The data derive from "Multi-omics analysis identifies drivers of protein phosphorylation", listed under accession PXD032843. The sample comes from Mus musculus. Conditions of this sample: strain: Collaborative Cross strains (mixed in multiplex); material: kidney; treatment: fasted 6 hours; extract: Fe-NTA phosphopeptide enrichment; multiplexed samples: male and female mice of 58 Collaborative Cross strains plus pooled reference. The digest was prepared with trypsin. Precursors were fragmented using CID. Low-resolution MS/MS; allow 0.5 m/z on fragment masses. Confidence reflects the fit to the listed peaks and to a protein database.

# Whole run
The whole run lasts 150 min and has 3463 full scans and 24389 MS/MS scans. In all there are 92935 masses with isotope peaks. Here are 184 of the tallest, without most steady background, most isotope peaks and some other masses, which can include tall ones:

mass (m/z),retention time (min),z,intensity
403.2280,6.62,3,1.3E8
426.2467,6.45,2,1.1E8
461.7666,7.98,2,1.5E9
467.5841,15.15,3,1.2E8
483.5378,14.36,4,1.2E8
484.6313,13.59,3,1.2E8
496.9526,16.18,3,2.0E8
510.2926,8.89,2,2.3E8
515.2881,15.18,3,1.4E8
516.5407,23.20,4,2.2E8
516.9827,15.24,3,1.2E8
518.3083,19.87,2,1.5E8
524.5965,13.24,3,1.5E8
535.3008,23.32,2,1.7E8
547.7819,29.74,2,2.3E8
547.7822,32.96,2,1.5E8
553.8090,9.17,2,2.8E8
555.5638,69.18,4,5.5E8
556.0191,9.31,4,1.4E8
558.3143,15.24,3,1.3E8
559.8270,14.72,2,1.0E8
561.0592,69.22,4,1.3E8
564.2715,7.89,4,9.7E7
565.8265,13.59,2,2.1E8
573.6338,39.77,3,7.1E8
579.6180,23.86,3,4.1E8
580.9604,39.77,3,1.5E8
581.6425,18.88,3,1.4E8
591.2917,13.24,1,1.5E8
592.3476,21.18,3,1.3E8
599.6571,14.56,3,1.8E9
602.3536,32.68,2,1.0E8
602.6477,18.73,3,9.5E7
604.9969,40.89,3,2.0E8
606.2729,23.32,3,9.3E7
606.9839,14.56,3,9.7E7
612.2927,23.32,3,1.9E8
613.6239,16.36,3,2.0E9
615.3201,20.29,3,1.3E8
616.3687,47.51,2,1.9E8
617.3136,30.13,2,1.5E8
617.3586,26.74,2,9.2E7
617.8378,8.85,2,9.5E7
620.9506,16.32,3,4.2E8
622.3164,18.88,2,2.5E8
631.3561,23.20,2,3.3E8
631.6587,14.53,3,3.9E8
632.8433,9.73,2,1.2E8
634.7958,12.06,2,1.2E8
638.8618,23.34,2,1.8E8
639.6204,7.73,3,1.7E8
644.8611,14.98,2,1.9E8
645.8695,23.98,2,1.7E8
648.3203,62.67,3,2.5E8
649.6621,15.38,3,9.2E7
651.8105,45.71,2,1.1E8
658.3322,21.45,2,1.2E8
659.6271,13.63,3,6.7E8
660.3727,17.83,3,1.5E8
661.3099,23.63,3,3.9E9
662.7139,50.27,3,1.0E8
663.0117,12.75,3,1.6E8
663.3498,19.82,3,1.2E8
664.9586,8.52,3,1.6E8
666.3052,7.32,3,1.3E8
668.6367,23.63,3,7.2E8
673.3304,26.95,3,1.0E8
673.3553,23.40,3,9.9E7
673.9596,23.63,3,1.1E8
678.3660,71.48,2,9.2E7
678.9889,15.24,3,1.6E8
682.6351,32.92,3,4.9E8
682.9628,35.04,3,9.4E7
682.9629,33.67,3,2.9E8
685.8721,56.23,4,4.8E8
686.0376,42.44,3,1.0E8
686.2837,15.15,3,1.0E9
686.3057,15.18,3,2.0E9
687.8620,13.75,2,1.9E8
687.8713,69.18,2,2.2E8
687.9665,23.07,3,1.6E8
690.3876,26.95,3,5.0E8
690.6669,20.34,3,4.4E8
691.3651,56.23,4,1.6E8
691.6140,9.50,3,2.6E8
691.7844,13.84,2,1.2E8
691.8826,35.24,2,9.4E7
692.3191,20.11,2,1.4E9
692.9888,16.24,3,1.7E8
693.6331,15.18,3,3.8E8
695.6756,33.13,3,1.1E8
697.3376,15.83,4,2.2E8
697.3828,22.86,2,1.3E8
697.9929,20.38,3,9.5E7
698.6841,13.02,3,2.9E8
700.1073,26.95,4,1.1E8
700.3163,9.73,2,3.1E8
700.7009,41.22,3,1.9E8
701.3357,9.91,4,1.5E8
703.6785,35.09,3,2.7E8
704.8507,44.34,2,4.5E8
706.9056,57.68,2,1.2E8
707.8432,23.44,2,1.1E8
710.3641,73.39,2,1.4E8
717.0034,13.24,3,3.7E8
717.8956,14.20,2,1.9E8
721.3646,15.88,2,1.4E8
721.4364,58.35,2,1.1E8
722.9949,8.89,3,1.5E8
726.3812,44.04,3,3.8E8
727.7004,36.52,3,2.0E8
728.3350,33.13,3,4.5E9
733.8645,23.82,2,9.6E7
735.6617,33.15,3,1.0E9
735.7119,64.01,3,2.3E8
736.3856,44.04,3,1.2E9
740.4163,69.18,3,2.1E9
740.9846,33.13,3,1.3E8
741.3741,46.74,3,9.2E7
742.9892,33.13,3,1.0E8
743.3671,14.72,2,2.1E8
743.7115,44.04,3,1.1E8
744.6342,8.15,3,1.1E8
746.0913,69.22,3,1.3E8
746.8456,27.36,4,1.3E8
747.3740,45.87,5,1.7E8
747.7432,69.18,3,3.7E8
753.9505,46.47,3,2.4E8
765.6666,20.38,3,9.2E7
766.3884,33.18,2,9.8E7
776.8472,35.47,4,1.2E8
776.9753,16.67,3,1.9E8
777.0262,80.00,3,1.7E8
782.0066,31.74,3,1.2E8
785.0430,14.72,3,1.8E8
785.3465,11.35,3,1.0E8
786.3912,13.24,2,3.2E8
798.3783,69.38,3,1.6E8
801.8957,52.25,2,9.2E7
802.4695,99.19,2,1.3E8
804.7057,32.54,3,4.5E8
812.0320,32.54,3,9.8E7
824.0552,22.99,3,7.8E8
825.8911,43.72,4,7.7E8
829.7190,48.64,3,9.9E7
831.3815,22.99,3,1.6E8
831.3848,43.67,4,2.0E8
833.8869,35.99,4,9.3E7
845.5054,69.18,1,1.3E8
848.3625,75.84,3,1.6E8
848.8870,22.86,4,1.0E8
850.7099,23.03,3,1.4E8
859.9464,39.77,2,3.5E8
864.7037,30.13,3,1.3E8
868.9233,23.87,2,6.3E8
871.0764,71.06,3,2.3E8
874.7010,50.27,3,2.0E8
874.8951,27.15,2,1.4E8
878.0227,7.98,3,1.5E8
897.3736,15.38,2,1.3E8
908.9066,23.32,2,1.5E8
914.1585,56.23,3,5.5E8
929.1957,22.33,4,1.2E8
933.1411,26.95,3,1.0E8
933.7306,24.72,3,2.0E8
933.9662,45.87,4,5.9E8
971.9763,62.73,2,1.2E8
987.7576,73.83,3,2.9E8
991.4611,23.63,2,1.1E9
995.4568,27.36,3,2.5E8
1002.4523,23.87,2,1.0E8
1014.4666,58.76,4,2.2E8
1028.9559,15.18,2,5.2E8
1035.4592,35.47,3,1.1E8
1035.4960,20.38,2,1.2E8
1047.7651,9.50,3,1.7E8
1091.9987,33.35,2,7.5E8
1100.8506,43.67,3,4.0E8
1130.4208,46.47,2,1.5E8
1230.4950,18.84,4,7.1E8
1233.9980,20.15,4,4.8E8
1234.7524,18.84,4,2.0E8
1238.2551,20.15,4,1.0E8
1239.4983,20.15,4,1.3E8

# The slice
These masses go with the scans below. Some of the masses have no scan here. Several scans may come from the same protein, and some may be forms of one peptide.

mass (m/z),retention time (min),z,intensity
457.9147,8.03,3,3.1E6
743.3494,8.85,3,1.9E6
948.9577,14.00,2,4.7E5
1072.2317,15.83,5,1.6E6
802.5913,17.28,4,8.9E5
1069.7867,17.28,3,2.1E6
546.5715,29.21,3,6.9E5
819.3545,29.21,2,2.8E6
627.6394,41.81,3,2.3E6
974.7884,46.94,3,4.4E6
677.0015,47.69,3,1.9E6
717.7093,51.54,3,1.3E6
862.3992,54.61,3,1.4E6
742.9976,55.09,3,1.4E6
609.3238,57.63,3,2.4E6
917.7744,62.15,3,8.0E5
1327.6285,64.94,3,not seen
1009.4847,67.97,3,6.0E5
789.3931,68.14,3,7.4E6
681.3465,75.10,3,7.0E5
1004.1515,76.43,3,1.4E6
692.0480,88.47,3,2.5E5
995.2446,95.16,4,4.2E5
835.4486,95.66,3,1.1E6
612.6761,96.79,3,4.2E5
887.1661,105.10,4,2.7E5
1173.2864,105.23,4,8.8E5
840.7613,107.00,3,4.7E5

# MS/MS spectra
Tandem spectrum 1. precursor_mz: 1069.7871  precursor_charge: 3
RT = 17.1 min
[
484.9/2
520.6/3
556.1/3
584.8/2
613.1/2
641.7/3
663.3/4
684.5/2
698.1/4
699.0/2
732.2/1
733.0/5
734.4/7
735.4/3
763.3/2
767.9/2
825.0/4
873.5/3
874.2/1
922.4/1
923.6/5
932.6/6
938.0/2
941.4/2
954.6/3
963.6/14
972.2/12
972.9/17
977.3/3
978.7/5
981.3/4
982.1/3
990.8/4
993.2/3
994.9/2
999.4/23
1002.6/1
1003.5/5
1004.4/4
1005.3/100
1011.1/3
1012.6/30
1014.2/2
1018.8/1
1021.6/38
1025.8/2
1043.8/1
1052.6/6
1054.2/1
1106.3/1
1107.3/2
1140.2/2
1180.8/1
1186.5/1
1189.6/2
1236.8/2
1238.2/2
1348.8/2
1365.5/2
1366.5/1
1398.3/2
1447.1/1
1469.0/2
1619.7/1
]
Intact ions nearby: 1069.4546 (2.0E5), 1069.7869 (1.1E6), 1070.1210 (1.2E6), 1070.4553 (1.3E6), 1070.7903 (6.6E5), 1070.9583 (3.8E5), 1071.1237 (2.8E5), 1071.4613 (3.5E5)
Rank 1: (tmtpro)-SEAAAPHAAGGGLS(ph)S(ph)DEEEGTSSQAEAAR (0.90)
Marked peaks: y10 977.3 | y17++ 963.6 | b4 663.3 | b5 +A 734.4 | b7++ +PH 484.9 | b13++ 698.1 | y19-H3PO4++ 972.2 | y19-NH3++ 1012.6 | b16-H3PO4++ 873.5 | b22-H3PO4++ 1189.6 | b5 iso1 735.4

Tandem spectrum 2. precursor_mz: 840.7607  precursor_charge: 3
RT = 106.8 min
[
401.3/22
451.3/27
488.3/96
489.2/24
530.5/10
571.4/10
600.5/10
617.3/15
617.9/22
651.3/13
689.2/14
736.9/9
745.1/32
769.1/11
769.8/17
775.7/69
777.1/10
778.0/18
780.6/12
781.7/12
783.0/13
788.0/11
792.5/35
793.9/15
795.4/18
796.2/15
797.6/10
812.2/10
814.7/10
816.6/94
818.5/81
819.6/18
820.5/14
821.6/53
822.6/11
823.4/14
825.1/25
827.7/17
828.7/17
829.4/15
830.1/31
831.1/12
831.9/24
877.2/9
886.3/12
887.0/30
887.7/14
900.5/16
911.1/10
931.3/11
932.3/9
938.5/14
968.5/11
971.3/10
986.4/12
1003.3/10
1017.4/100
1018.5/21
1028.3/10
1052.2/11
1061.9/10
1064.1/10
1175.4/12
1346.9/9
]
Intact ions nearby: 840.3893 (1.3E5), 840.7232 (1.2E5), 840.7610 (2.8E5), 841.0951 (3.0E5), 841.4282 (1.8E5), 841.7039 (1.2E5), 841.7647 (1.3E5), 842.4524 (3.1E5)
Rank 1: (tmtpro)-VSVVEPGNFIAATS(ph)LYSPER (0.85)
Marked peaks: y3 +PER 401.3 | y4 +S 488.3 | y5 +Y 651.3 | y7 +S(ph)L 931.3 | b5 818.5 | b10 1346.9 | b12++ +AA 745.1 | b13++ +T 795.4 | b16++ +S(ph)LY 1017.4 | b14-H3PO4++ 830.1 | b15-H3PO4++ 887.0 | y4 iso1 489.2 | b5 iso1 819.6

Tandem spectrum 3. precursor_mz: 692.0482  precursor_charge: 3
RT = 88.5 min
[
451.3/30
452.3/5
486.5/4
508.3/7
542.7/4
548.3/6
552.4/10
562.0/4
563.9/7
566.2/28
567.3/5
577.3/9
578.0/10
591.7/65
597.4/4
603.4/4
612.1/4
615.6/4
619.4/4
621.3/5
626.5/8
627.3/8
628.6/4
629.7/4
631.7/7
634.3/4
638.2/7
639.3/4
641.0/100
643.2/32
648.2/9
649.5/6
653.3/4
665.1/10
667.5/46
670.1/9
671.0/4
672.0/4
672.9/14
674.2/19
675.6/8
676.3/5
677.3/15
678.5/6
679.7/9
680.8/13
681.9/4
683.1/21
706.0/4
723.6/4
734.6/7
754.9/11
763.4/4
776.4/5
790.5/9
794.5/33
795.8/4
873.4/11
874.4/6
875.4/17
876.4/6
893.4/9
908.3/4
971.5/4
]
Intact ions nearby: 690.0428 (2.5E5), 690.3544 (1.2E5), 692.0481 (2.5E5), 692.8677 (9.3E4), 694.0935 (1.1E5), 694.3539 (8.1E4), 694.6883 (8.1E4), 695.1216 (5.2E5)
Rank 1: (tmtpro)-SAVDLT(ph)PIVVEDK(tmtpro) (0.99)
Marked peaks: y1 +K(tmtpro) 451.3 | y2 +D 566.2 | y4 +VE 794.5 | y5 +V 893.4 | y7++ +PI 552.4 | y8++ +T(ph) 643.2 | b4 677.3 | b5 +L 790.5 | b6 +T(ph) 971.5 | b9++ +PIV 641.0 | b11++ +VE 754.9 | y5-H2O 875.4 | b6-H3PO4 873.4 | b8++ or b9-H3PO4++ 591.7 | y1 iso1 452.3 | y2 iso1 567.3 | b4 iso1 678.5 | b6-H3PO4 iso1 874.4 | y5-H2O iso1 876.4

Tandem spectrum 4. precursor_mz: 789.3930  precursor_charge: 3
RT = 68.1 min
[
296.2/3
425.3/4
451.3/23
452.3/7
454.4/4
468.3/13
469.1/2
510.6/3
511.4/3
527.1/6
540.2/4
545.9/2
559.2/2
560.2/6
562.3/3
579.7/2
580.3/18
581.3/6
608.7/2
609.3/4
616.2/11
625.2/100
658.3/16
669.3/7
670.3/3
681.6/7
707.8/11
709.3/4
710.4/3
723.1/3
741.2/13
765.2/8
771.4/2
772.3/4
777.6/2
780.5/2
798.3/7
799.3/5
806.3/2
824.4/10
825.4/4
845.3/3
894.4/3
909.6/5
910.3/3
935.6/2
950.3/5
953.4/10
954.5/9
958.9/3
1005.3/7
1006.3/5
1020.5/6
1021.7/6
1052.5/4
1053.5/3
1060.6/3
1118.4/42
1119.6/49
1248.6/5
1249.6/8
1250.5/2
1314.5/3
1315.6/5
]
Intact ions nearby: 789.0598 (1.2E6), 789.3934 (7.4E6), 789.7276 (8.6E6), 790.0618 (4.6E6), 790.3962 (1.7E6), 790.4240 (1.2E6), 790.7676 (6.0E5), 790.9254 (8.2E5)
Rank 1: (tmtpro)-YPS(ph)GSEIPVVEDEEK(tmtpro) (0.60); else (tmtpro)-YPSGS(ph)EIPVVEDEEK(tmtpro) (0.35)
These differ only in where the modification sits.
Marked peaks, assuming the first: y1 +K(tmtpro) 451.3 | y2 +E 580.3 | y3 +E 709.3 | y4 +D 824.4 | y5 +E 953.4 | y6 +V 1052.5 | y8 +PV 1248.6 | y8++ 625.2 | y9++ +I 681.6 | b1 +(tmtpro)-Y 468.3 | b6 1005.3 | b7 +I 1118.4 | b9 +PV 1314.5 | b10++ +V 707.8 | y2-H2O 562.3 | b7-H3PO4 1020.5 | b7-H3PO4++ 510.6 | b8-H3PO4++ 559.2 | b10-H3PO4 1315.6 | b14-H3PO4++ 909.6 | y8-NH3++ or y8-H2O++ 616.2 | b10-H3PO4++ or b9++ 658.3 | y1 iso1 452.3 | b1 iso1 469.1 | y2 iso1 581.3 | y4 iso1 825.4 | b6 iso1 1006.3 | y6 iso1 1053.5

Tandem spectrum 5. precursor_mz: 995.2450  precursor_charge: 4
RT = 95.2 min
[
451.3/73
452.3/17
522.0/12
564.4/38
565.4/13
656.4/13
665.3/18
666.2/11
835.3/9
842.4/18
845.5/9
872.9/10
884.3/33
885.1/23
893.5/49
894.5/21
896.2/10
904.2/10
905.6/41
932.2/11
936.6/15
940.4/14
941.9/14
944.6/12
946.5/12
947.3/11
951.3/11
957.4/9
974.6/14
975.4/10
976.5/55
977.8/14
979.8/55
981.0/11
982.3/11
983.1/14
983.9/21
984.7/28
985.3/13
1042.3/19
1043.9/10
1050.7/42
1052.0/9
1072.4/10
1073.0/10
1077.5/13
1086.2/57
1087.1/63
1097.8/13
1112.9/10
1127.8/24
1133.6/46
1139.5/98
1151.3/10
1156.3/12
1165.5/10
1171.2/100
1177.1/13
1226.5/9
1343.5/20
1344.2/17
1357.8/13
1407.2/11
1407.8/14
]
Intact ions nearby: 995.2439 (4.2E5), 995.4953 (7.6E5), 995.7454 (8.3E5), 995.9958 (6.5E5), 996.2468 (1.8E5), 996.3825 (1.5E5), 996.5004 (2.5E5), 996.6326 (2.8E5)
Rank 1: (tmtpro)-RLS(ph)ATEPSDEDTVSLNAPMSNIVEEDQTIK(tmtpro) (0.30); else (tmtpro)-RLSATEPS(ph)DEDTVSLNAPMSNIVEEDQTIK(tmtpro) (0.15); else (tmtpro)-RLSAT(ph)EPSDEDTVSLNAPMSNIVEEDQTIK(tmtpro) (0.15); else (tmtpro)-RLSATEPSDEDT(ph)VSLNAPMSNIVEEDQTIK(tmtpro) (0.15)
These differ only in where the modification sits.
Marked peaks, assuming the first: y1 +K(tmtpro) 451.3 | y2 +I 564.4 | y3 +T 665.3 | b6 1042.3 | b7 +P 1139.5 | b8 +S 1226.5 | b13++ 893.5 | b16++ +SLN 1050.7 | b17++ +A 1086.2 | b15-H3PO4++ or b6-H3PO4 944.6 | y1 iso1 452.3 | y2 iso1 565.4

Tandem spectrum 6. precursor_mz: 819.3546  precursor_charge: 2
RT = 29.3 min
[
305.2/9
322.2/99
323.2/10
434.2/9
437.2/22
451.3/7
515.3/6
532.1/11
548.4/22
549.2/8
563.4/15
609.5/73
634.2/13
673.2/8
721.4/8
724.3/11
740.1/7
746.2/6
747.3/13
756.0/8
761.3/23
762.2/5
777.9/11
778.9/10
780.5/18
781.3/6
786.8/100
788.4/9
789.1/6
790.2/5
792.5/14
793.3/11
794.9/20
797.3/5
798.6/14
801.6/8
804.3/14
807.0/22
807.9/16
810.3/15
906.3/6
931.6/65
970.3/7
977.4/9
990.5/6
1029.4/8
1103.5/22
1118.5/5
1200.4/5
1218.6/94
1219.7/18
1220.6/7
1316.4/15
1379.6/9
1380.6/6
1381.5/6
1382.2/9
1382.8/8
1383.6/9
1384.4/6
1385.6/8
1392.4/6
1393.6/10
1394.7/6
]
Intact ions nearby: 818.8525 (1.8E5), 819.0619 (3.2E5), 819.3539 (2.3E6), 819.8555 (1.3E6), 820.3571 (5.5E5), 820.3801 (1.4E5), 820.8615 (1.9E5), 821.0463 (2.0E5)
Rank 1: (tmtpro)-EEALS(ph)DGDDFR (0.99)
Marked peaks: y2 +FR 322.2 | y3 +D 437.2 | y5 +GD 609.5 | y6 +D 724.3 | b1 +(tmtpro)-E 434.2 | b2 +E 563.4 | b3 +A 634.2 | b4 +L 747.3 | b6 +S(ph)D 1029.4 | b9 +GDD 1316.4 | y7-H3PO4 793.3 | y8-H3PO4 906.3 | y9-H3PO4 977.4 | b6-H3PO4 931.6 | b8-H3PO4 1103.5 | b9-H3PO4 1218.6 | y2-NH3 or y5++ 305.2 | parent-H2O++ 810.3 | b9-H3PO4 iso1 1219.7

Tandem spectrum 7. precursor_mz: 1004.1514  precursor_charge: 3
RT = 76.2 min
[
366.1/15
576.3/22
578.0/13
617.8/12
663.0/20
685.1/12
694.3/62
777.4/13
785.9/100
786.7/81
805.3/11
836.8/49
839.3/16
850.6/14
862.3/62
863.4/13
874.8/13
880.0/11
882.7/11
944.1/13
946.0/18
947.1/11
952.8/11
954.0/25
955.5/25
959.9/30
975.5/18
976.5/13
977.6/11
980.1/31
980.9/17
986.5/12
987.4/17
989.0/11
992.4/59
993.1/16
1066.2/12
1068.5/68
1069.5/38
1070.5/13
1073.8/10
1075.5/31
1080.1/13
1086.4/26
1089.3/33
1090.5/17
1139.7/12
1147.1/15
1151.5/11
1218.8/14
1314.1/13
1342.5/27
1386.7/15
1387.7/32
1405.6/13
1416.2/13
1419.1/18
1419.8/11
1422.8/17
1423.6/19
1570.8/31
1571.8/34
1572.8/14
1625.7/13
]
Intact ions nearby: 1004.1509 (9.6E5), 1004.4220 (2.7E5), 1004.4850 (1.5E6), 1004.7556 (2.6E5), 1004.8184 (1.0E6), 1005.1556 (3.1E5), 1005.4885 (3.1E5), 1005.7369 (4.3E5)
Rank 1: (tmtpro)-PSSPS(ph)PMPSSTPSPSLNLGSTEEAIR (0.70); else (tmtpro)-PSS(ph)PSPMPSSTPSPSLNLGSTEEAIR (0.15)
These differ only in where the modification sits.
Marked peaks, assuming the first: y7 805.3 | y8 +G 862.3 | y9 +L 975.5 | y13 1386.7 | y13++ 694.3 | y15 +PS 1570.8 | y15++ 785.9 | y16++ +T 836.8 | y17++ +S 880.0 | y21++ 1086.4 | b3 +(tmtpro)-PSS 576.3 | b7 1068.5 | b20++ 1147.1 | b25++ 1419.1 | b18-H2O++ 1066.2 | y8 iso1 863.4 | y9 iso1 976.5 | b7 iso1 1069.5 | y15 iso1 1571.8

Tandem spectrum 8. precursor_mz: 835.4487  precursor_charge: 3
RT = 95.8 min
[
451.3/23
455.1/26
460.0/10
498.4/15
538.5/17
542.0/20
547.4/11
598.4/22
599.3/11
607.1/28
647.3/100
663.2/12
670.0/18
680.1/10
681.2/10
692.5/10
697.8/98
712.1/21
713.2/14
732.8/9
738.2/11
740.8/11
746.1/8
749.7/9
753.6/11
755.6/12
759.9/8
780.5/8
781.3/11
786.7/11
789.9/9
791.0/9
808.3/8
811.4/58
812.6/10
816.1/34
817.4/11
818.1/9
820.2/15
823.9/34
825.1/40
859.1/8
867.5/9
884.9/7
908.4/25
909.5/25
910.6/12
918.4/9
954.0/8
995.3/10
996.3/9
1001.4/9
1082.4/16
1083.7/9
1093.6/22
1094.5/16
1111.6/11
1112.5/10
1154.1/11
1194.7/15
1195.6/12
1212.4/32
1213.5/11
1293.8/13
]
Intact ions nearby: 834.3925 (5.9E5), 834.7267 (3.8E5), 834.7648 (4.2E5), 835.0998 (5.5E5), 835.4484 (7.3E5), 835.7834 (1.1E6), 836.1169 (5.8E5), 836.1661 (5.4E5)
Rank 1: (tmtpro)-GLAS(ph)PTSITPISSPLC(cam)SK(tmtpro) (0.90)
Marked peaks: y1 +K(tmtpro) 451.3 | y4 +LC(cam)S 811.4 | y5 +P 908.4 | y6 +S 995.3 | y6++ 498.4 | y7 +S 1082.4 | y9++ +PI 647.3 | y10++ +T 697.8 | b8 1111.6 | b9 +T 1212.4 | b12++ +PIS 755.6 | b12-H2O++ 746.1 | y4 iso1 812.6 | b9 iso1 1213.5

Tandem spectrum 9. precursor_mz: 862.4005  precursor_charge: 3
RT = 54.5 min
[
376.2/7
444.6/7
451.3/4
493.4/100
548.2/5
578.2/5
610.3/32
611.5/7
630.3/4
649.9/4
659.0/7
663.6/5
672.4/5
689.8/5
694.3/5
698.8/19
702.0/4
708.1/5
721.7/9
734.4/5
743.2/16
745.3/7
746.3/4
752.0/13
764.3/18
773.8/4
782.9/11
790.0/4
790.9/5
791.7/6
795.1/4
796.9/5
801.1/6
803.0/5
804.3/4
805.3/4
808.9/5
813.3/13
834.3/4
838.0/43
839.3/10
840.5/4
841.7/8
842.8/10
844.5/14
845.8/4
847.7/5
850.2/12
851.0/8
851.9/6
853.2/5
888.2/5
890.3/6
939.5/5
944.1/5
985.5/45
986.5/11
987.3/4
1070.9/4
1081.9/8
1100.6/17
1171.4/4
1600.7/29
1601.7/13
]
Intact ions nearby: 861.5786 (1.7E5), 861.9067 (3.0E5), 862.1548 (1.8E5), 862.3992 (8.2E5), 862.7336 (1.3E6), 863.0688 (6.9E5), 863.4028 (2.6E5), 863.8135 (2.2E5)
Rank 1: (tmtpro)-SLS(ph)PSPDSSTAADPPT(ph)PPQLR (0.45); else (tmtpro)-SLSPS(ph)PDSSTAADPPT(ph)PPQLR (0.30); else (tmtpro)-S(ph)LSPSPDSSTAADPPT(ph)PPQLR (0.10)
These differ only in where the modification sits.
Marked peaks, assuming the first: y5 610.3 | y8 +PPT(ph) 985.5 | y8++ 493.4 | y9 +D 1100.6 | b12++ 743.2 | b13 +D 1600.7 | b11-H3PO4++ 659.0 | b11-H2O++ 698.8 | b12-H3PO4++ 694.3 | b13-H3PO4++ 752.0 | b16-H3PO4++ 939.5 | y5 iso1 611.5 | y8 iso1 986.5 | b13 iso1 1601.7

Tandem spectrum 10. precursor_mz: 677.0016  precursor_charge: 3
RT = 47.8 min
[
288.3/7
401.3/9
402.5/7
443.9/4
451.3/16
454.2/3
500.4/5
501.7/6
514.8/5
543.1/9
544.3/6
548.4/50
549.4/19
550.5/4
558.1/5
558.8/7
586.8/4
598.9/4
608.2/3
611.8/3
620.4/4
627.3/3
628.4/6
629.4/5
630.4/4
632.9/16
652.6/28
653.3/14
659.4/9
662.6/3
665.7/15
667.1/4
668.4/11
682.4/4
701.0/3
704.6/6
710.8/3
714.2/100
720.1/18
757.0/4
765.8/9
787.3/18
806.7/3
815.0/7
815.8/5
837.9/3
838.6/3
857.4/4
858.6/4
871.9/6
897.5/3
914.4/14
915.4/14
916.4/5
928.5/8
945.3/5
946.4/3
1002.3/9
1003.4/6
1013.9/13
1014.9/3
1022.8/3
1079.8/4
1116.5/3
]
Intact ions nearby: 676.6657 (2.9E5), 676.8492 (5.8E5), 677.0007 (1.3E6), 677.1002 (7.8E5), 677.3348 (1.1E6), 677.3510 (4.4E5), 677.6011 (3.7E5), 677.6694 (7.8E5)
Rank 1: (tmtpro)-SS(ph)QEEGIGNNEVILR (0.55); else (tmtpro)-S(ph)SQEEGIGNNEVILR (0.35)
These differ only in where the modification sits.
Marked peaks, assuming the first: y2 +LR 288.3 | y3 +I 401.3 | y4 +V 500.4 | y7 +NNE 857.4 | y8 +G 914.4 | y10++ +GI 543.1 | b5 945.3 | b6 +G 1002.3 | b8++ +IG 586.8 | b12++ 815.0 | a3 659.4 | b12-H3PO4++ or b11++ 765.8 | b5 iso1 946.4 | b6 iso1 1003.4

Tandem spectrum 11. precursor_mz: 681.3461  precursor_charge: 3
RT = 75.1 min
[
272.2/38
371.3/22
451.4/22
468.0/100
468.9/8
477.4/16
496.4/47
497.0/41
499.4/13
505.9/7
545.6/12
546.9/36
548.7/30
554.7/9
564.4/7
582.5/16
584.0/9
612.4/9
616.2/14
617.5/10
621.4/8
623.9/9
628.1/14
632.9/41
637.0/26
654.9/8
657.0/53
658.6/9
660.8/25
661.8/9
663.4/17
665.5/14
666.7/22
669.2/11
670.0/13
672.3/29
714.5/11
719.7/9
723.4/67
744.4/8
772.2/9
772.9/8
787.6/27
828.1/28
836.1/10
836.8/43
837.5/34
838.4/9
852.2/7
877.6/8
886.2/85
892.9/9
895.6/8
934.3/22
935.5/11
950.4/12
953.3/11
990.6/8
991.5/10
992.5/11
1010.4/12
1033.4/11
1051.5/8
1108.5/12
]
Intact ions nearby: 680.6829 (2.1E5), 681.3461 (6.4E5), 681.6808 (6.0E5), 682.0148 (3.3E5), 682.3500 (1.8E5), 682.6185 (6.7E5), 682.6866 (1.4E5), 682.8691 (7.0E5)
Rank 1: (tmtpro)-SLS(ph)DYTGPPQLQVPR (0.55); else (tmtpro)-S(ph)LSDYTGPPQLQVPR (0.45)
These differ only in where the modification sits.
Marked peaks, assuming the first: y2 +PR 272.2 | y3 +V 371.3 | y4 +Q 499.4 | y5 +L 612.4 | y7 +PQ 837.5 | y8++ +P 468.0 | y9 +G 991.5 | y9++ 496.4 | y10++ +T 546.9 | b3 +(tmtpro)-SLS(ph) 672.3 | b5 +DY 950.4 | b6 +T 1051.5 | b7 +G 1108.5 | b13++ 886.2 | b7-H3PO4++ 505.9 | b12-H3PO4++ 787.6 | a2 or b6-H3PO4++ 477.4 | b7++ or b8-H3PO4++ 554.7 | b11-H3PO4++ or y6-NH3 723.4 | b12++ or b13-H3PO4++ 836.8 | y7 iso1 838.4

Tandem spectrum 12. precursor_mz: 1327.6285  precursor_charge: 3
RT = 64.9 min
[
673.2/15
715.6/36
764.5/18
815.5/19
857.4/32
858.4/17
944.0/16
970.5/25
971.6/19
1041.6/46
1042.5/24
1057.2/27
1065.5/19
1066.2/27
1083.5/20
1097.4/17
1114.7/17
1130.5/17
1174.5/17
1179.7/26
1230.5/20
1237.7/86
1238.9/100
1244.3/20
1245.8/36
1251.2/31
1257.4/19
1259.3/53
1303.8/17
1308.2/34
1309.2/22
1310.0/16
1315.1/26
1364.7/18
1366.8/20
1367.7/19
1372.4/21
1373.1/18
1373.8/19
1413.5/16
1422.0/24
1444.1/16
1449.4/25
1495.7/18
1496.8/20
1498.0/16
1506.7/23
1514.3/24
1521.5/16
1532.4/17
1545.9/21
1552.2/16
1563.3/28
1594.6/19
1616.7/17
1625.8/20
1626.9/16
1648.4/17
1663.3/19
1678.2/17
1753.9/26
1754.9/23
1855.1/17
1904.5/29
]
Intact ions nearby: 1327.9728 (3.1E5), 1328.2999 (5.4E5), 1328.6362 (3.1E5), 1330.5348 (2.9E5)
Rank 1: (tmtpro)-RGNNS(ph)AVGSNADLTIEEDEEEEPVALQQAQQVR (0.50); else (tmtpro)-RGNNSAVGS(ph)NADLTIEEDEEEEPVALQQAQQVR (0.45)
These differ only in where the modification sits.
Marked peaks, assuming the first: y7 857.4 | y8 +L 970.5 | y9 +A 1041.6 | y11 +PV 1237.7 | y12 +E 1366.8 | y13 +E 1495.7 | y15 +EE 1753.9 | b7 1083.5 | b12++ 764.5 | b17++ 1057.2 | b18++ +D 1114.7 | b21++ +EEE 1308.2 | b25++ 1506.7 | b5-H3PO4 815.5 | b12-H3PO4++ 715.6 | b19-H3PO4++ 1130.5 | b21-H3PO4++ 1259.3 | b32-H3PO4++ 1855.1 | b7-H2O or b18-H3PO4++ 1065.5 | b22++ or b23-H3PO4++ 1372.4 | y7 iso1 858.4 | y8 iso1 971.6 | y12 iso1 1367.7 | y13 iso1 1496.8 | y15 iso1 1754.9

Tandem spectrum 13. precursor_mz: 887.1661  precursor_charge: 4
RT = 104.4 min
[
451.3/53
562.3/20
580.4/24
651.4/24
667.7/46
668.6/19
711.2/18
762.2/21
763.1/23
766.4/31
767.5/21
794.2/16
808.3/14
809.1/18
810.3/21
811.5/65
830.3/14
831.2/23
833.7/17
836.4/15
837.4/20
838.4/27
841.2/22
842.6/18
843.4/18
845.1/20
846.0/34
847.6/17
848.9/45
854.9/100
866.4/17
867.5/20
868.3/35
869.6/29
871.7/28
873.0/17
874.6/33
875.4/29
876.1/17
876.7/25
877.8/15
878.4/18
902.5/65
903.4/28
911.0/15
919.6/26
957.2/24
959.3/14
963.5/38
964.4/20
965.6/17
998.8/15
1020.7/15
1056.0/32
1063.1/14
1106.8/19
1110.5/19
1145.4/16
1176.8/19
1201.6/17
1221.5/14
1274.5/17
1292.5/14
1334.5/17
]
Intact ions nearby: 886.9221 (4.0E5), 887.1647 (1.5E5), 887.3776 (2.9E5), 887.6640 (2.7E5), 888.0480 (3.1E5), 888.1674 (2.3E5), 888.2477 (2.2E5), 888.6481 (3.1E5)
Rank 1: (tmtpro)-EEGS(ph)FTEGLSEASLPSGLMEGSAEDAEK(tmtpro) (0.75); else (tmtpro)-EEGSFT(ph)EGLSEASLPSGLMEGSAEDAEK(tmtpro) (0.10)
These differ only in where the modification sits.
Marked peaks, assuming the first: y1 +K(tmtpro) 451.3 | y2 +E 580.4 | y3 +A 651.4 | y4 +D 766.4 | y8 1110.5 | y15++ 919.6 | y17++ +AS 998.8 | y18++ +E 1063.1 | y19++ +S 1106.8 | b8 1221.5 | b9 +L 1334.5 | b12++ +SEA 811.5 | y5-NH3 878.4 | b5-H3PO4 836.4 | b14-H2O++ 902.5

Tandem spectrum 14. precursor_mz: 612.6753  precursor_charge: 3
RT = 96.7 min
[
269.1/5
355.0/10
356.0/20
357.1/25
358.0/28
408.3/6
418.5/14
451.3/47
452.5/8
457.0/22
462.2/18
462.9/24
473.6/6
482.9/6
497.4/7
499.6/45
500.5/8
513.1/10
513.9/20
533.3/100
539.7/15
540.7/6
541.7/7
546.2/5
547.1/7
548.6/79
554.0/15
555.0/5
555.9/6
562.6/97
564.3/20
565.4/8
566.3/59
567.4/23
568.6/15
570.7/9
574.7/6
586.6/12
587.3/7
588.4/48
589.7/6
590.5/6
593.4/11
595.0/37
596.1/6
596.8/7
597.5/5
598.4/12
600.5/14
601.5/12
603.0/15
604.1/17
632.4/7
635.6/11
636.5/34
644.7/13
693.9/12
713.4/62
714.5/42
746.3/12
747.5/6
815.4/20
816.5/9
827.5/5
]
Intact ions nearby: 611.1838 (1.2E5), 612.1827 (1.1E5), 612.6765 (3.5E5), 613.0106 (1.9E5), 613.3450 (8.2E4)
Rank 1: (tmtpro)-LTLNS(ph)PIFDK(tmtpro) (0.98)
Marked peaks: y1 +K(tmtpro) 451.3 | y2 +D 566.3 | y3 +F 713.4 | y5++ +PI 462.2 | y7++ +NS(ph) 603.0 | b1 +(tmtpro)-L 418.5 | b3 +TL 632.4 | b4 +N 746.3 | b7++ +S(ph)PI 562.6 | b5-H3PO4 815.4 | b5-H3PO4++ 408.3 | b6-H3PO4++ 457.0 | y1 iso1 452.5 | y2 iso1 567.4 | b4 iso1 747.5 | b5-H3PO4 iso1 816.5

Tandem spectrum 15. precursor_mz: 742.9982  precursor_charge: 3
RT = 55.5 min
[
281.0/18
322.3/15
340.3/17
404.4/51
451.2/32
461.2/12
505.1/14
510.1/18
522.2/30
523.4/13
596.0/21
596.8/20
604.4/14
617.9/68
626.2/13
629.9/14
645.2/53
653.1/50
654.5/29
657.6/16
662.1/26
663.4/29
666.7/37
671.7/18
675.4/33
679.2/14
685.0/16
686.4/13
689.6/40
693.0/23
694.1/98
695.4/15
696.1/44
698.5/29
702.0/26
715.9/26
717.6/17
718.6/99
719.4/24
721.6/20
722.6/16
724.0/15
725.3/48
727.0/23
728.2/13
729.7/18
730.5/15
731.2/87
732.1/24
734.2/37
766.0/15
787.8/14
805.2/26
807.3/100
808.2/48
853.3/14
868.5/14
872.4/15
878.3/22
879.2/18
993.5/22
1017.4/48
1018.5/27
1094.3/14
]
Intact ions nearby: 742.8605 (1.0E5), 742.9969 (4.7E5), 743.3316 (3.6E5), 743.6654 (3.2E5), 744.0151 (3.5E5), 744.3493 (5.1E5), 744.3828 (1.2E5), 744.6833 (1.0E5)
Rank 1: (tmtpro)-TQS(ph)GNFNTDAPGMAEFR (0.65); else (tmtpro)-T(ph)QSGNFNTDAPGMAEFR (0.30)
These differ only in where the modification sits.
Marked peaks, assuming the first: y2 +FR 322.3 | y3 +E 451.2 | y4 +A 522.2 | y5 +M 653.1 | y7 +PG 807.3 | y7++ 404.4 | y8 +A 878.3 | y9 +D 993.5 | y10 +T 1094.3 | b5 872.4 | b8++ +FNT 617.9 | b9++ +D 675.4 | b12++ +APG 787.8 | b13++ +M 853.3 | b9-H3PO4++ 626.2 | b10-H2O++ 702.0 | y4 iso1 523.4 | y7 iso1 808.2

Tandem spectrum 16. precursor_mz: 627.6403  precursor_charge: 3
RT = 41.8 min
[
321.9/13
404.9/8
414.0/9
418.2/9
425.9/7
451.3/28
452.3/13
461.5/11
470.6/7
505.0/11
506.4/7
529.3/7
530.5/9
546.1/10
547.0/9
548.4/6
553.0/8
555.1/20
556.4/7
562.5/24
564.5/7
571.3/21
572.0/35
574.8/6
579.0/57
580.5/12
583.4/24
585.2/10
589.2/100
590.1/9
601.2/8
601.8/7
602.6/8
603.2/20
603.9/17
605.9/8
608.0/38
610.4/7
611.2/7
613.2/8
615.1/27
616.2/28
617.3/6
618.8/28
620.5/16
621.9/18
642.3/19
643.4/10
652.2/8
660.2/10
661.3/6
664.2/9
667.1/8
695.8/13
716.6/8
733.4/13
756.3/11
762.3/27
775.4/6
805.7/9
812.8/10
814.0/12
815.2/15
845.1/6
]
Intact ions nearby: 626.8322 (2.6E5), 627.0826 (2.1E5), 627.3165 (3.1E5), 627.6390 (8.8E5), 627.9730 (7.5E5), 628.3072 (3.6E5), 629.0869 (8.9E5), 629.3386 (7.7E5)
Rank 1: (tmtpro)-LHSPSLS(ph)DEENLR (0.65); else (tmtpro)-LHSPS(ph)LSDEENLR (0.25); else (tmtpro)-LHS(ph)PSLSDEENLR (0.10)
These differ only in where the modification sits.
Marked peaks, assuming the first: y5 660.2 | y6 +D 775.4 | y9++ +SLS(ph) 572.0 | y10++ +P 620.5 | b1 +(tmtpro)-L 418.2 | b5++ 414.0 | b6++ +L 470.6 | b7-H3PO4++ 505.0 | b8-H3PO4++ 562.5 | b3 or y5-H2O 642.3 | parent-H2O+++ 621.9

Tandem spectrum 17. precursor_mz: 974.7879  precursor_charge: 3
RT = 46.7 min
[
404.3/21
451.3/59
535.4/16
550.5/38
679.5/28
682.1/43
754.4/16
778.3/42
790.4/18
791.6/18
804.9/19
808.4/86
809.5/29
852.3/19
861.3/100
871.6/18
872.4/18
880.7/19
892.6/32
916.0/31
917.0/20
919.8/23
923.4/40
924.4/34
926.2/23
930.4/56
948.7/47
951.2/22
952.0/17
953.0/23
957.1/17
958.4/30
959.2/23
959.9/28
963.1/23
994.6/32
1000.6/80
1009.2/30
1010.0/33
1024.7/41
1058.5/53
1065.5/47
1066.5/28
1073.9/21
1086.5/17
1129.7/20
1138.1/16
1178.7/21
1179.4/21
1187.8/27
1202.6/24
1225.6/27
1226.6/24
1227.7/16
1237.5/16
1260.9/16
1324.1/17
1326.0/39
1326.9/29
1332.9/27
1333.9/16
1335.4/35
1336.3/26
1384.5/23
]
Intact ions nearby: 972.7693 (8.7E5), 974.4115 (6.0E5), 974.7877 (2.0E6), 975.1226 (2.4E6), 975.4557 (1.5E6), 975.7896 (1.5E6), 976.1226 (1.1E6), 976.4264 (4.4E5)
Rank 1: (tmtpro)-VMSSS(ph)NPDLTGSHC(cam)AADEEVK(tmtpro) (0.40); else (tmtpro)-VMSS(ph)SNPDLTGSHC(cam)AADEEVK(tmtpro) (0.25); else (tmtpro)-VMS(ph)SSNPDLTGSHC(cam)AADEEVK(tmtpro) (0.20); else (tmtpro)-VMSSSNPDLTGS(ph)HC(cam)AADEEVK(tmtpro) (0.10)
These differ only in where the modification sits.
Marked peaks, assuming the first: y1 +K(tmtpro) 451.3 | y2 +V 550.5 | y3 +E 679.5 | y4 +E 808.4 | y5 +D 923.4 | y6 +A 994.6 | y7 +A 1065.5 | y8 +C(cam) 1225.6 | y9++ +H 682.1 | y13++ 861.3 | b1 +(tmtpro)-V 404.3 | b2 +M 535.4 | b8 1202.6 | b16++ 1000.6 | y4-H2O 790.4 | b5-H3PO4 778.3 | b14-H3PO4++ 880.7 | b15-H3PO4++ 916.0 | b17-H3PO4++ 1009.2 | b19-H3PO4++ 1138.1 | b20-H3PO4++ 1187.8 | y4 iso1 809.5 | y7 iso1 1066.5 | y8 iso1 1226.6

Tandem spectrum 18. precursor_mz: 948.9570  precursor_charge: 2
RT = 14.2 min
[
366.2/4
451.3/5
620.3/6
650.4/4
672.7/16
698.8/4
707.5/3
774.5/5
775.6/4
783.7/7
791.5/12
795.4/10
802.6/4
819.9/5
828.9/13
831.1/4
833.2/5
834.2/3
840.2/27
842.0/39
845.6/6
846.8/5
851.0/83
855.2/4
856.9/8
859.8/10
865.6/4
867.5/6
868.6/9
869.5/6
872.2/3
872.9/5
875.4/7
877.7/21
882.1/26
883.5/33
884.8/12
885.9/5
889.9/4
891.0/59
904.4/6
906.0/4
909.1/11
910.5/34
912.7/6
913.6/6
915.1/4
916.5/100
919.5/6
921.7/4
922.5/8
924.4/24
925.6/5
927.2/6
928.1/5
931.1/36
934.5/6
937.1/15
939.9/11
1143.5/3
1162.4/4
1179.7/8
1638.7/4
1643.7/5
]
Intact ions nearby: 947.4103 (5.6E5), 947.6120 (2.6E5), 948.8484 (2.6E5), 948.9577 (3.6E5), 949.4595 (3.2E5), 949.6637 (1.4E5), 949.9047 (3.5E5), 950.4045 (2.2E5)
Rank 1: (tmtpro)-EGESS(ph)VENETK(tmtpro) (0.80); else (tmtpro)-EGES(ph)SVENETK(tmtpro) (0.10)
These differ only in where the modification sits.
Marked peaks, assuming the first: y1 +K(tmtpro) 451.3 | y4 +NET 795.4 | y5 +E 924.4 | b3 +(tmtpro)-EGE 620.3 | b4 +S 707.5 | y8-H3PO4 1179.7 | b6-H3PO4 875.4 | parent-H2O++ 939.9 | y5 iso1 925.6

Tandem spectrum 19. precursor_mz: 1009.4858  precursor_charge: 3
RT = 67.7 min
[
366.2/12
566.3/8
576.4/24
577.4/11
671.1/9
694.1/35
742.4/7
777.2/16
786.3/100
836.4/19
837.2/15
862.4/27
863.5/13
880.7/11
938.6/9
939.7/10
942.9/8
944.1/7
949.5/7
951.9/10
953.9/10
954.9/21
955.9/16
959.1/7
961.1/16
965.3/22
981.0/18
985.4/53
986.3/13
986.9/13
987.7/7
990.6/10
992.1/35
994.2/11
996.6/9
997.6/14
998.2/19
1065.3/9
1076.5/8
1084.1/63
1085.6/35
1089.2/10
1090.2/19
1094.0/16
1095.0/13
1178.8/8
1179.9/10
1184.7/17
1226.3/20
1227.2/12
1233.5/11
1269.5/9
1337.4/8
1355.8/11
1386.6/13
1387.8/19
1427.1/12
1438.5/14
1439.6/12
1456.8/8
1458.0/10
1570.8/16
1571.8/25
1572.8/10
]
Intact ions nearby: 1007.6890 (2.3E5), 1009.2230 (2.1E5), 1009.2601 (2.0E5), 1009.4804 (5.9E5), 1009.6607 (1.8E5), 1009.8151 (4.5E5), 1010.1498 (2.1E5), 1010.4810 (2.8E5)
Rank 1: (tmtpro)-PSSPS(ph)PM(ox)PSSTPSPSLNLGSTEEAIR (0.60); else (tmtpro)-PSS(ph)PSPM(ox)PSSTPSPSLNLGSTEEAIR (0.10)
These differ only in where the modification sits.
Marked peaks, assuming the first: y8 862.4 | y13 1386.6 | y13++ 694.1 | y15 +PS 1570.8 | y15++ 786.3 | y16++ +T 836.4 | y21++ 1094.0 | y23++ +PS(ph) 1226.3 | y24++ +S 1269.5 | b3 +(tmtpro)-PSS 576.4 | b25++ 1427.1 | y11-H2O 1184.7 | b5-H3PO4 742.4 | b10-H2O 1337.4 | b11-H2O 1438.5 | b3 iso1 577.4 | y8 iso1 863.5 | b11-H2O iso1 1439.6

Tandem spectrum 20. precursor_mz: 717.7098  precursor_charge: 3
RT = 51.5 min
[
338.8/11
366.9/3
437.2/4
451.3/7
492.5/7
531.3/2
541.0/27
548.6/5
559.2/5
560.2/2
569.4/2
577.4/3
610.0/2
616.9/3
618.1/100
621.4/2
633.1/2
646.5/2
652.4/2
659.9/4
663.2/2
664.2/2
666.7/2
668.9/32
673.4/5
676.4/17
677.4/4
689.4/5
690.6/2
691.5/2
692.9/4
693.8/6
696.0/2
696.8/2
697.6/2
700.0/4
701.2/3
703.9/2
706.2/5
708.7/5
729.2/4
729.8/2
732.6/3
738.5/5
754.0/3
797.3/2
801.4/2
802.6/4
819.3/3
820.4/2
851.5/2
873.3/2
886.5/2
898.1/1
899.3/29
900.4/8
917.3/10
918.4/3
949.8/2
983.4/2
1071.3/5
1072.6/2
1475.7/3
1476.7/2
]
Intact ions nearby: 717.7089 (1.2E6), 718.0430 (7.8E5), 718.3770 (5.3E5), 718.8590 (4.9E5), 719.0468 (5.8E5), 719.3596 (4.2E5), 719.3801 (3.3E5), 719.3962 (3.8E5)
Rank 1: (tmtpro)-C(cam)SS(ph)PTPGPPPLPQK(tmtpro) (0.65); else (tmtpro)-C(cam)S(ph)SPTPGPPPLPQK(tmtpro) (0.30)
These differ only in where the modification sits.
Marked peaks, assuming the first: y1 +K(tmtpro) 451.3 | y3 +PQ 676.4 | y3++ 338.8 | y6 +PPL 983.4 | y7++ +P 541.0 | y9++ +PG 618.1 | y10++ +T 668.9 | b5 917.3 | b7 +PG 1071.3 | b11 1475.7 | b5-H3PO4 819.3 | b5-H2O 899.3 | b11-H3PO4++ 689.4 | a1 437.2 | y3 iso1 677.4 | b5-H3PO4 iso1 820.4 | b5-H2O iso1 900.4 | b5 iso1 918.4 | b11 iso1 1476.7

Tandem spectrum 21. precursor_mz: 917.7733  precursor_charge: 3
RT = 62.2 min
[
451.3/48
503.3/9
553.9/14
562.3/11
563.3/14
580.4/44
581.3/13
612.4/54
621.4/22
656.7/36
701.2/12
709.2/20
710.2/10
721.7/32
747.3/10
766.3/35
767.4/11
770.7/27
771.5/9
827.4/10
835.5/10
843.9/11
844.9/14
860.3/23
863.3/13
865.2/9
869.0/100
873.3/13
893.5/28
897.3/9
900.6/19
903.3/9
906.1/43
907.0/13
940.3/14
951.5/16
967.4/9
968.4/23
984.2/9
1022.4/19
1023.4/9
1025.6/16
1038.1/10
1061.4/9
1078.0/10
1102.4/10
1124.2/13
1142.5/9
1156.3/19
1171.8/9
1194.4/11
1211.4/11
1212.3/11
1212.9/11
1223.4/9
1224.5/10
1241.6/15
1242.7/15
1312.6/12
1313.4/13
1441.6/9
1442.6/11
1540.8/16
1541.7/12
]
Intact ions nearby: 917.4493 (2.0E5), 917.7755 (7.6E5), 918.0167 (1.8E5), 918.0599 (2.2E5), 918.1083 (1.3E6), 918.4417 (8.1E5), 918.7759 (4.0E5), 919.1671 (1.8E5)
Rank 1: (tmtpro)-S(ph)EPELTTVAEVDESNGEEK(tmtpro) (0.55); else (tmtpro)-SEPELT(ph)TVAEVDESNGEEK(tmtpro) (0.30); else (tmtpro)-SEPELTT(ph)VAEVDESNGEEK(tmtpro) (0.15)
These differ only in where the modification sits.
Marked peaks, assuming the first: y1 +K(tmtpro) 451.3 | y2 +E 580.4 | y4 +GE 766.3 | y6 +SN 967.4 | y8 +DE 1211.4 | y14++ 906.1 | b4 827.4 | b5 +L 940.3 | b8 +TTV 1241.6 | b9 +A 1312.6 | b9++ 656.7 | b10 +E 1441.6 | b11 +V 1540.8 | b16++ 1022.4 | b2-H3PO4 503.3 | b13-H3PO4++ 843.9 | b10++ or b11-H3PO4++ 721.7 | y2 iso1 581.3 | y4 iso1 767.4 | b11 iso1 1541.7

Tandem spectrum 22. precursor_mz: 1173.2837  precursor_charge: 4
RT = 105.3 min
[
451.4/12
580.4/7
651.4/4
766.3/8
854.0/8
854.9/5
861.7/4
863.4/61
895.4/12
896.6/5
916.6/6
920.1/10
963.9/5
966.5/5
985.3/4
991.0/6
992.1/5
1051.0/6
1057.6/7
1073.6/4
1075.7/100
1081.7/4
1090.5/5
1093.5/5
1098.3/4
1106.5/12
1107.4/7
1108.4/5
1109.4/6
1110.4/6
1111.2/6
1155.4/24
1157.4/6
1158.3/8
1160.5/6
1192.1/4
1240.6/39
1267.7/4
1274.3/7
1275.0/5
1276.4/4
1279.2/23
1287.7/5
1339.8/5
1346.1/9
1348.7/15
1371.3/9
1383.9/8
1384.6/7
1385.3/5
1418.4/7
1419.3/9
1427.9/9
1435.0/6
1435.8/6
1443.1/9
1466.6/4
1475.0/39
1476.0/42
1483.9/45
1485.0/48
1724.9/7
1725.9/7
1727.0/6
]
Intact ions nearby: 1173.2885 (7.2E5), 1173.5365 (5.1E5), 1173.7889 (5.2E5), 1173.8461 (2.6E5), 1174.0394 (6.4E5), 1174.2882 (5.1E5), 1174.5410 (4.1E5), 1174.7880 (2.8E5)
Rank 1: (tmtpro)-LEDQMQEDREEGS(ph)FTEGLSEASLPSGLMEGSAEDAEK(tmtpro) (0.70); else (tmtpro)-LEDQMQEDREEGSFT(ph)EGLSEASLPSGLMEGSAEDAEK(tmtpro) (0.10)
These differ only in where the modification sits.
Marked peaks, assuming the first: y1 +K(tmtpro) 451.4 | y2 +E 580.4 | y3 +A 651.4 | y4 +D 766.3 | y5 +E 895.4 | y8 +GSA 1110.4 | y14 1724.9 | y14++ 863.4 | b15++ 1090.5 | b16++ +E 1155.4 | b21++ 1383.9 | y8-NH3 1093.5 | y24-H2O++ 1371.3 | y26-H3PO4++ 1443.1 | b14-H3PO4++ 991.0 | b23-H3PO4++ 1435.0 | b23-H2O++ 1475.0 | y19++ or b16-H3PO4++ 1106.5 | b23++ or y11 1483.9 | y5 iso1 896.6 | y14 iso1 1725.9

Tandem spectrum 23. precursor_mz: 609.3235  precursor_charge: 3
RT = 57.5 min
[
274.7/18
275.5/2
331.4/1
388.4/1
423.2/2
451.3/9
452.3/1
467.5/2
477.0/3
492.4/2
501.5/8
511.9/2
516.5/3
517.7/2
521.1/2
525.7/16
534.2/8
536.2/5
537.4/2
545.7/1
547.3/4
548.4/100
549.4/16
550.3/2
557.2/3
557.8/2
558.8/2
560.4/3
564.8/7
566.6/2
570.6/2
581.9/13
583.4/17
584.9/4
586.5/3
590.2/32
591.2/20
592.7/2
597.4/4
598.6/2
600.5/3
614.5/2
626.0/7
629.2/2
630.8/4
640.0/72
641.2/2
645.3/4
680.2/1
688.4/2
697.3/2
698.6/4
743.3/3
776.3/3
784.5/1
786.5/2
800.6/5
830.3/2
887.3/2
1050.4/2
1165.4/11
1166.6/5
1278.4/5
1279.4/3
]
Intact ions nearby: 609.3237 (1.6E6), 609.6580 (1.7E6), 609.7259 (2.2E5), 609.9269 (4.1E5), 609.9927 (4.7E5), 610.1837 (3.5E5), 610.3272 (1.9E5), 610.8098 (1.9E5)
Rank 1: (tmtpro)-ASSIS(ph)GYDIPK(tmtpro) (0.60); else (tmtpro)-ASS(ph)ISGYDIPK(tmtpro) (0.20); else (tmtpro)-AS(ph)SISGYDIPK(tmtpro) (0.20)
These differ only in where the modification sits.
Marked peaks, assuming the first: y1 +K(tmtpro) 451.3 | y2 +P 548.4 | y2++ 274.7 | y4 +DI 776.3 | y7++ +S(ph)GY 581.9 | b7++ 525.7 | b8 +D 1165.4 | b8++ 583.4 | b9 +I 1278.4 | b9++ 640.0 | b10++ +P 688.4 | y8-H3PO4++ 590.2 | b4-H2O 645.3 | b7-H3PO4++ 477.0 | b8-H3PO4++ 534.2 | y1 iso1 452.3 | y2 iso1 549.4 | b8 iso1 1166.6 | b9 iso1 1279.4

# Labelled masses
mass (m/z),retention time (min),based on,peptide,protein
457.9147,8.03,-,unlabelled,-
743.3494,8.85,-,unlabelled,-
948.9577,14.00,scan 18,(tmtpro)-EGESS(ph)VENETK(tmtpro) (site uncertain),Cavin2
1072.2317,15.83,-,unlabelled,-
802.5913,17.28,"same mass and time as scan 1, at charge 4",(tmtpro)-SEAAAPHAAGGGLS(ph)S(ph)DEEEGTSSQAEAAR,Xpc
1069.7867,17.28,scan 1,(tmtpro)-SEAAAPHAAGGGLS(ph)S(ph)DEEEGTSSQAEAAR,Xpc
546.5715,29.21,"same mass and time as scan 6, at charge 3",(tmtpro)-EEALS(ph)DGDDFR,Xpc
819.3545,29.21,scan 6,(tmtpro)-EEALS(ph)DGDDFR,Xpc
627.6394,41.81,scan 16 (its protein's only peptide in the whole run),(tmtpro)-LHSPSLS(ph)DEENLR (site uncertain),Pts (rests on one peptide)
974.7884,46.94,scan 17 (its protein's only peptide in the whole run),(tmtpro)-VMSSS(ph)NPDLTGSHC(cam)AADEEVK(tmtpro) (site uncertain),Dock8 (rests on one peptide)
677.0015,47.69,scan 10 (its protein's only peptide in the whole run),(tmtpro)-SS(ph)QEEGIGNNEVILR (site uncertain),Apon (rests on one peptide)
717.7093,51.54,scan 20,(tmtpro)-C(cam)SS(ph)PTPGPPPLPQK(tmtpro) (site uncertain),Ppfibp2
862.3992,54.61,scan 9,(tmtpro)-SLS(ph)PSPDSSTAADPPT(ph)PPQLR (site uncertain),Plekha5
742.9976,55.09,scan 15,(tmtpro)-TQS(ph)GNFNTDAPGMAEFR (site uncertain),Ppfibp2
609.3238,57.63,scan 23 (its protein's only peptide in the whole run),(tmtpro)-ASSIS(ph)GYDIPK(tmtpro) (site uncertain),Cyp21 (rests on one peptide)
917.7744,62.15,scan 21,(tmtpro)-S(ph)EPELTTVAEVDESNGEEK(tmtpro) (site uncertain),Plekha5
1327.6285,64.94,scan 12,(tmtpro)-RGNNS(ph)AVGSNADLTIEEDEEEEPVALQQAQQVR (site uncertain),Cavin2
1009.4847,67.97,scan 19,(tmtpro)-PSSPS(ph)PM(ox)PSSTPSPSLNLGSTEEAIR (uncertain),"Cavin2, if the peptide is right"
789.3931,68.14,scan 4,(tmtpro)-YPS(ph)GSEIPVVEDEEK(tmtpro) (site uncertain),Svil
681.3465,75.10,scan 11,(tmtpro)-SLS(ph)DYTGPPQLQVPR (site uncertain),Svil
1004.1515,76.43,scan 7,(tmtpro)-PSSPS(ph)PMPSSTPSPSLNLGSTEEAIR (site uncertain),Cavin2
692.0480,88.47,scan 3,(tmtpro)-SAVDLT(ph)PIVVEDK(tmtpro),Chd4
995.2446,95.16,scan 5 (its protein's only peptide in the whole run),(tmtpro)-RLS(ph)ATEPSDEDTVSLNAPMSNIVEEDQTIK(tmtpro) (only a guess),"Lrch1, if the peptide is right (rests on one peptide)"
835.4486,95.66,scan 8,(tmtpro)-GLAS(ph)PTSITPISSPLC(cam)SK(tmtpro),Svil
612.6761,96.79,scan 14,(tmtpro)-LTLNS(ph)PIFDK(tmtpro),Cdk16
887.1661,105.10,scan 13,(tmtpro)-EEGS(ph)FTEGLSEASLPSGLMEGSAEDAEK(tmtpro) (site uncertain),Cavin2
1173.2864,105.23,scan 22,(tmtpro)-LEDQMQEDREEGS(ph)FTEGLSEASLPSGLMEGSAEDAEK(tmtpro) (uncertain),"Cavin2, if the peptide is right"
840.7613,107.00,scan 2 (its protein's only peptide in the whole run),(tmtpro)-VSVVEPGNFIAATS(ph)LYSPER,Bdh1 (rests on one peptide)

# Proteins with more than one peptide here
- Scans 1 and 6: 2 peptides of DNA repair protein complementing XP-C cells homolog (Xpc, P51612). These scans cover residues 89-99 and 862-890 of its 930 residues.
- Scans 4, 8 and 11: 3 peptides of Supervillin (Svil, Q8K4L3). These scans cover residues 508-522, 630-644 and 1178-1195 of its 2170 residues.
- Scans 7, 12, 13 and 18: 4 peptides of Caveolae-associated protein 2 (Cavin2, Q63918). These scans cover residues 23-48, 304-314, 324-351 and 355-387 of its 418 residues. Scans 19 and 22 may belong here too.
- Scans 9 and 21: 2 peptides of Pleckstrin homology domain containing, family A member 5 (Plekha5, E9Q6H8). These scans cover residues 975-993 and 1241-1261 of its 1269 residues.
- Scans 15 and 20: 2 peptides of Liprin-beta-2 (Ppfibp2, O35711). These scans cover residues 360-373 and 516-532 of its 882 residues.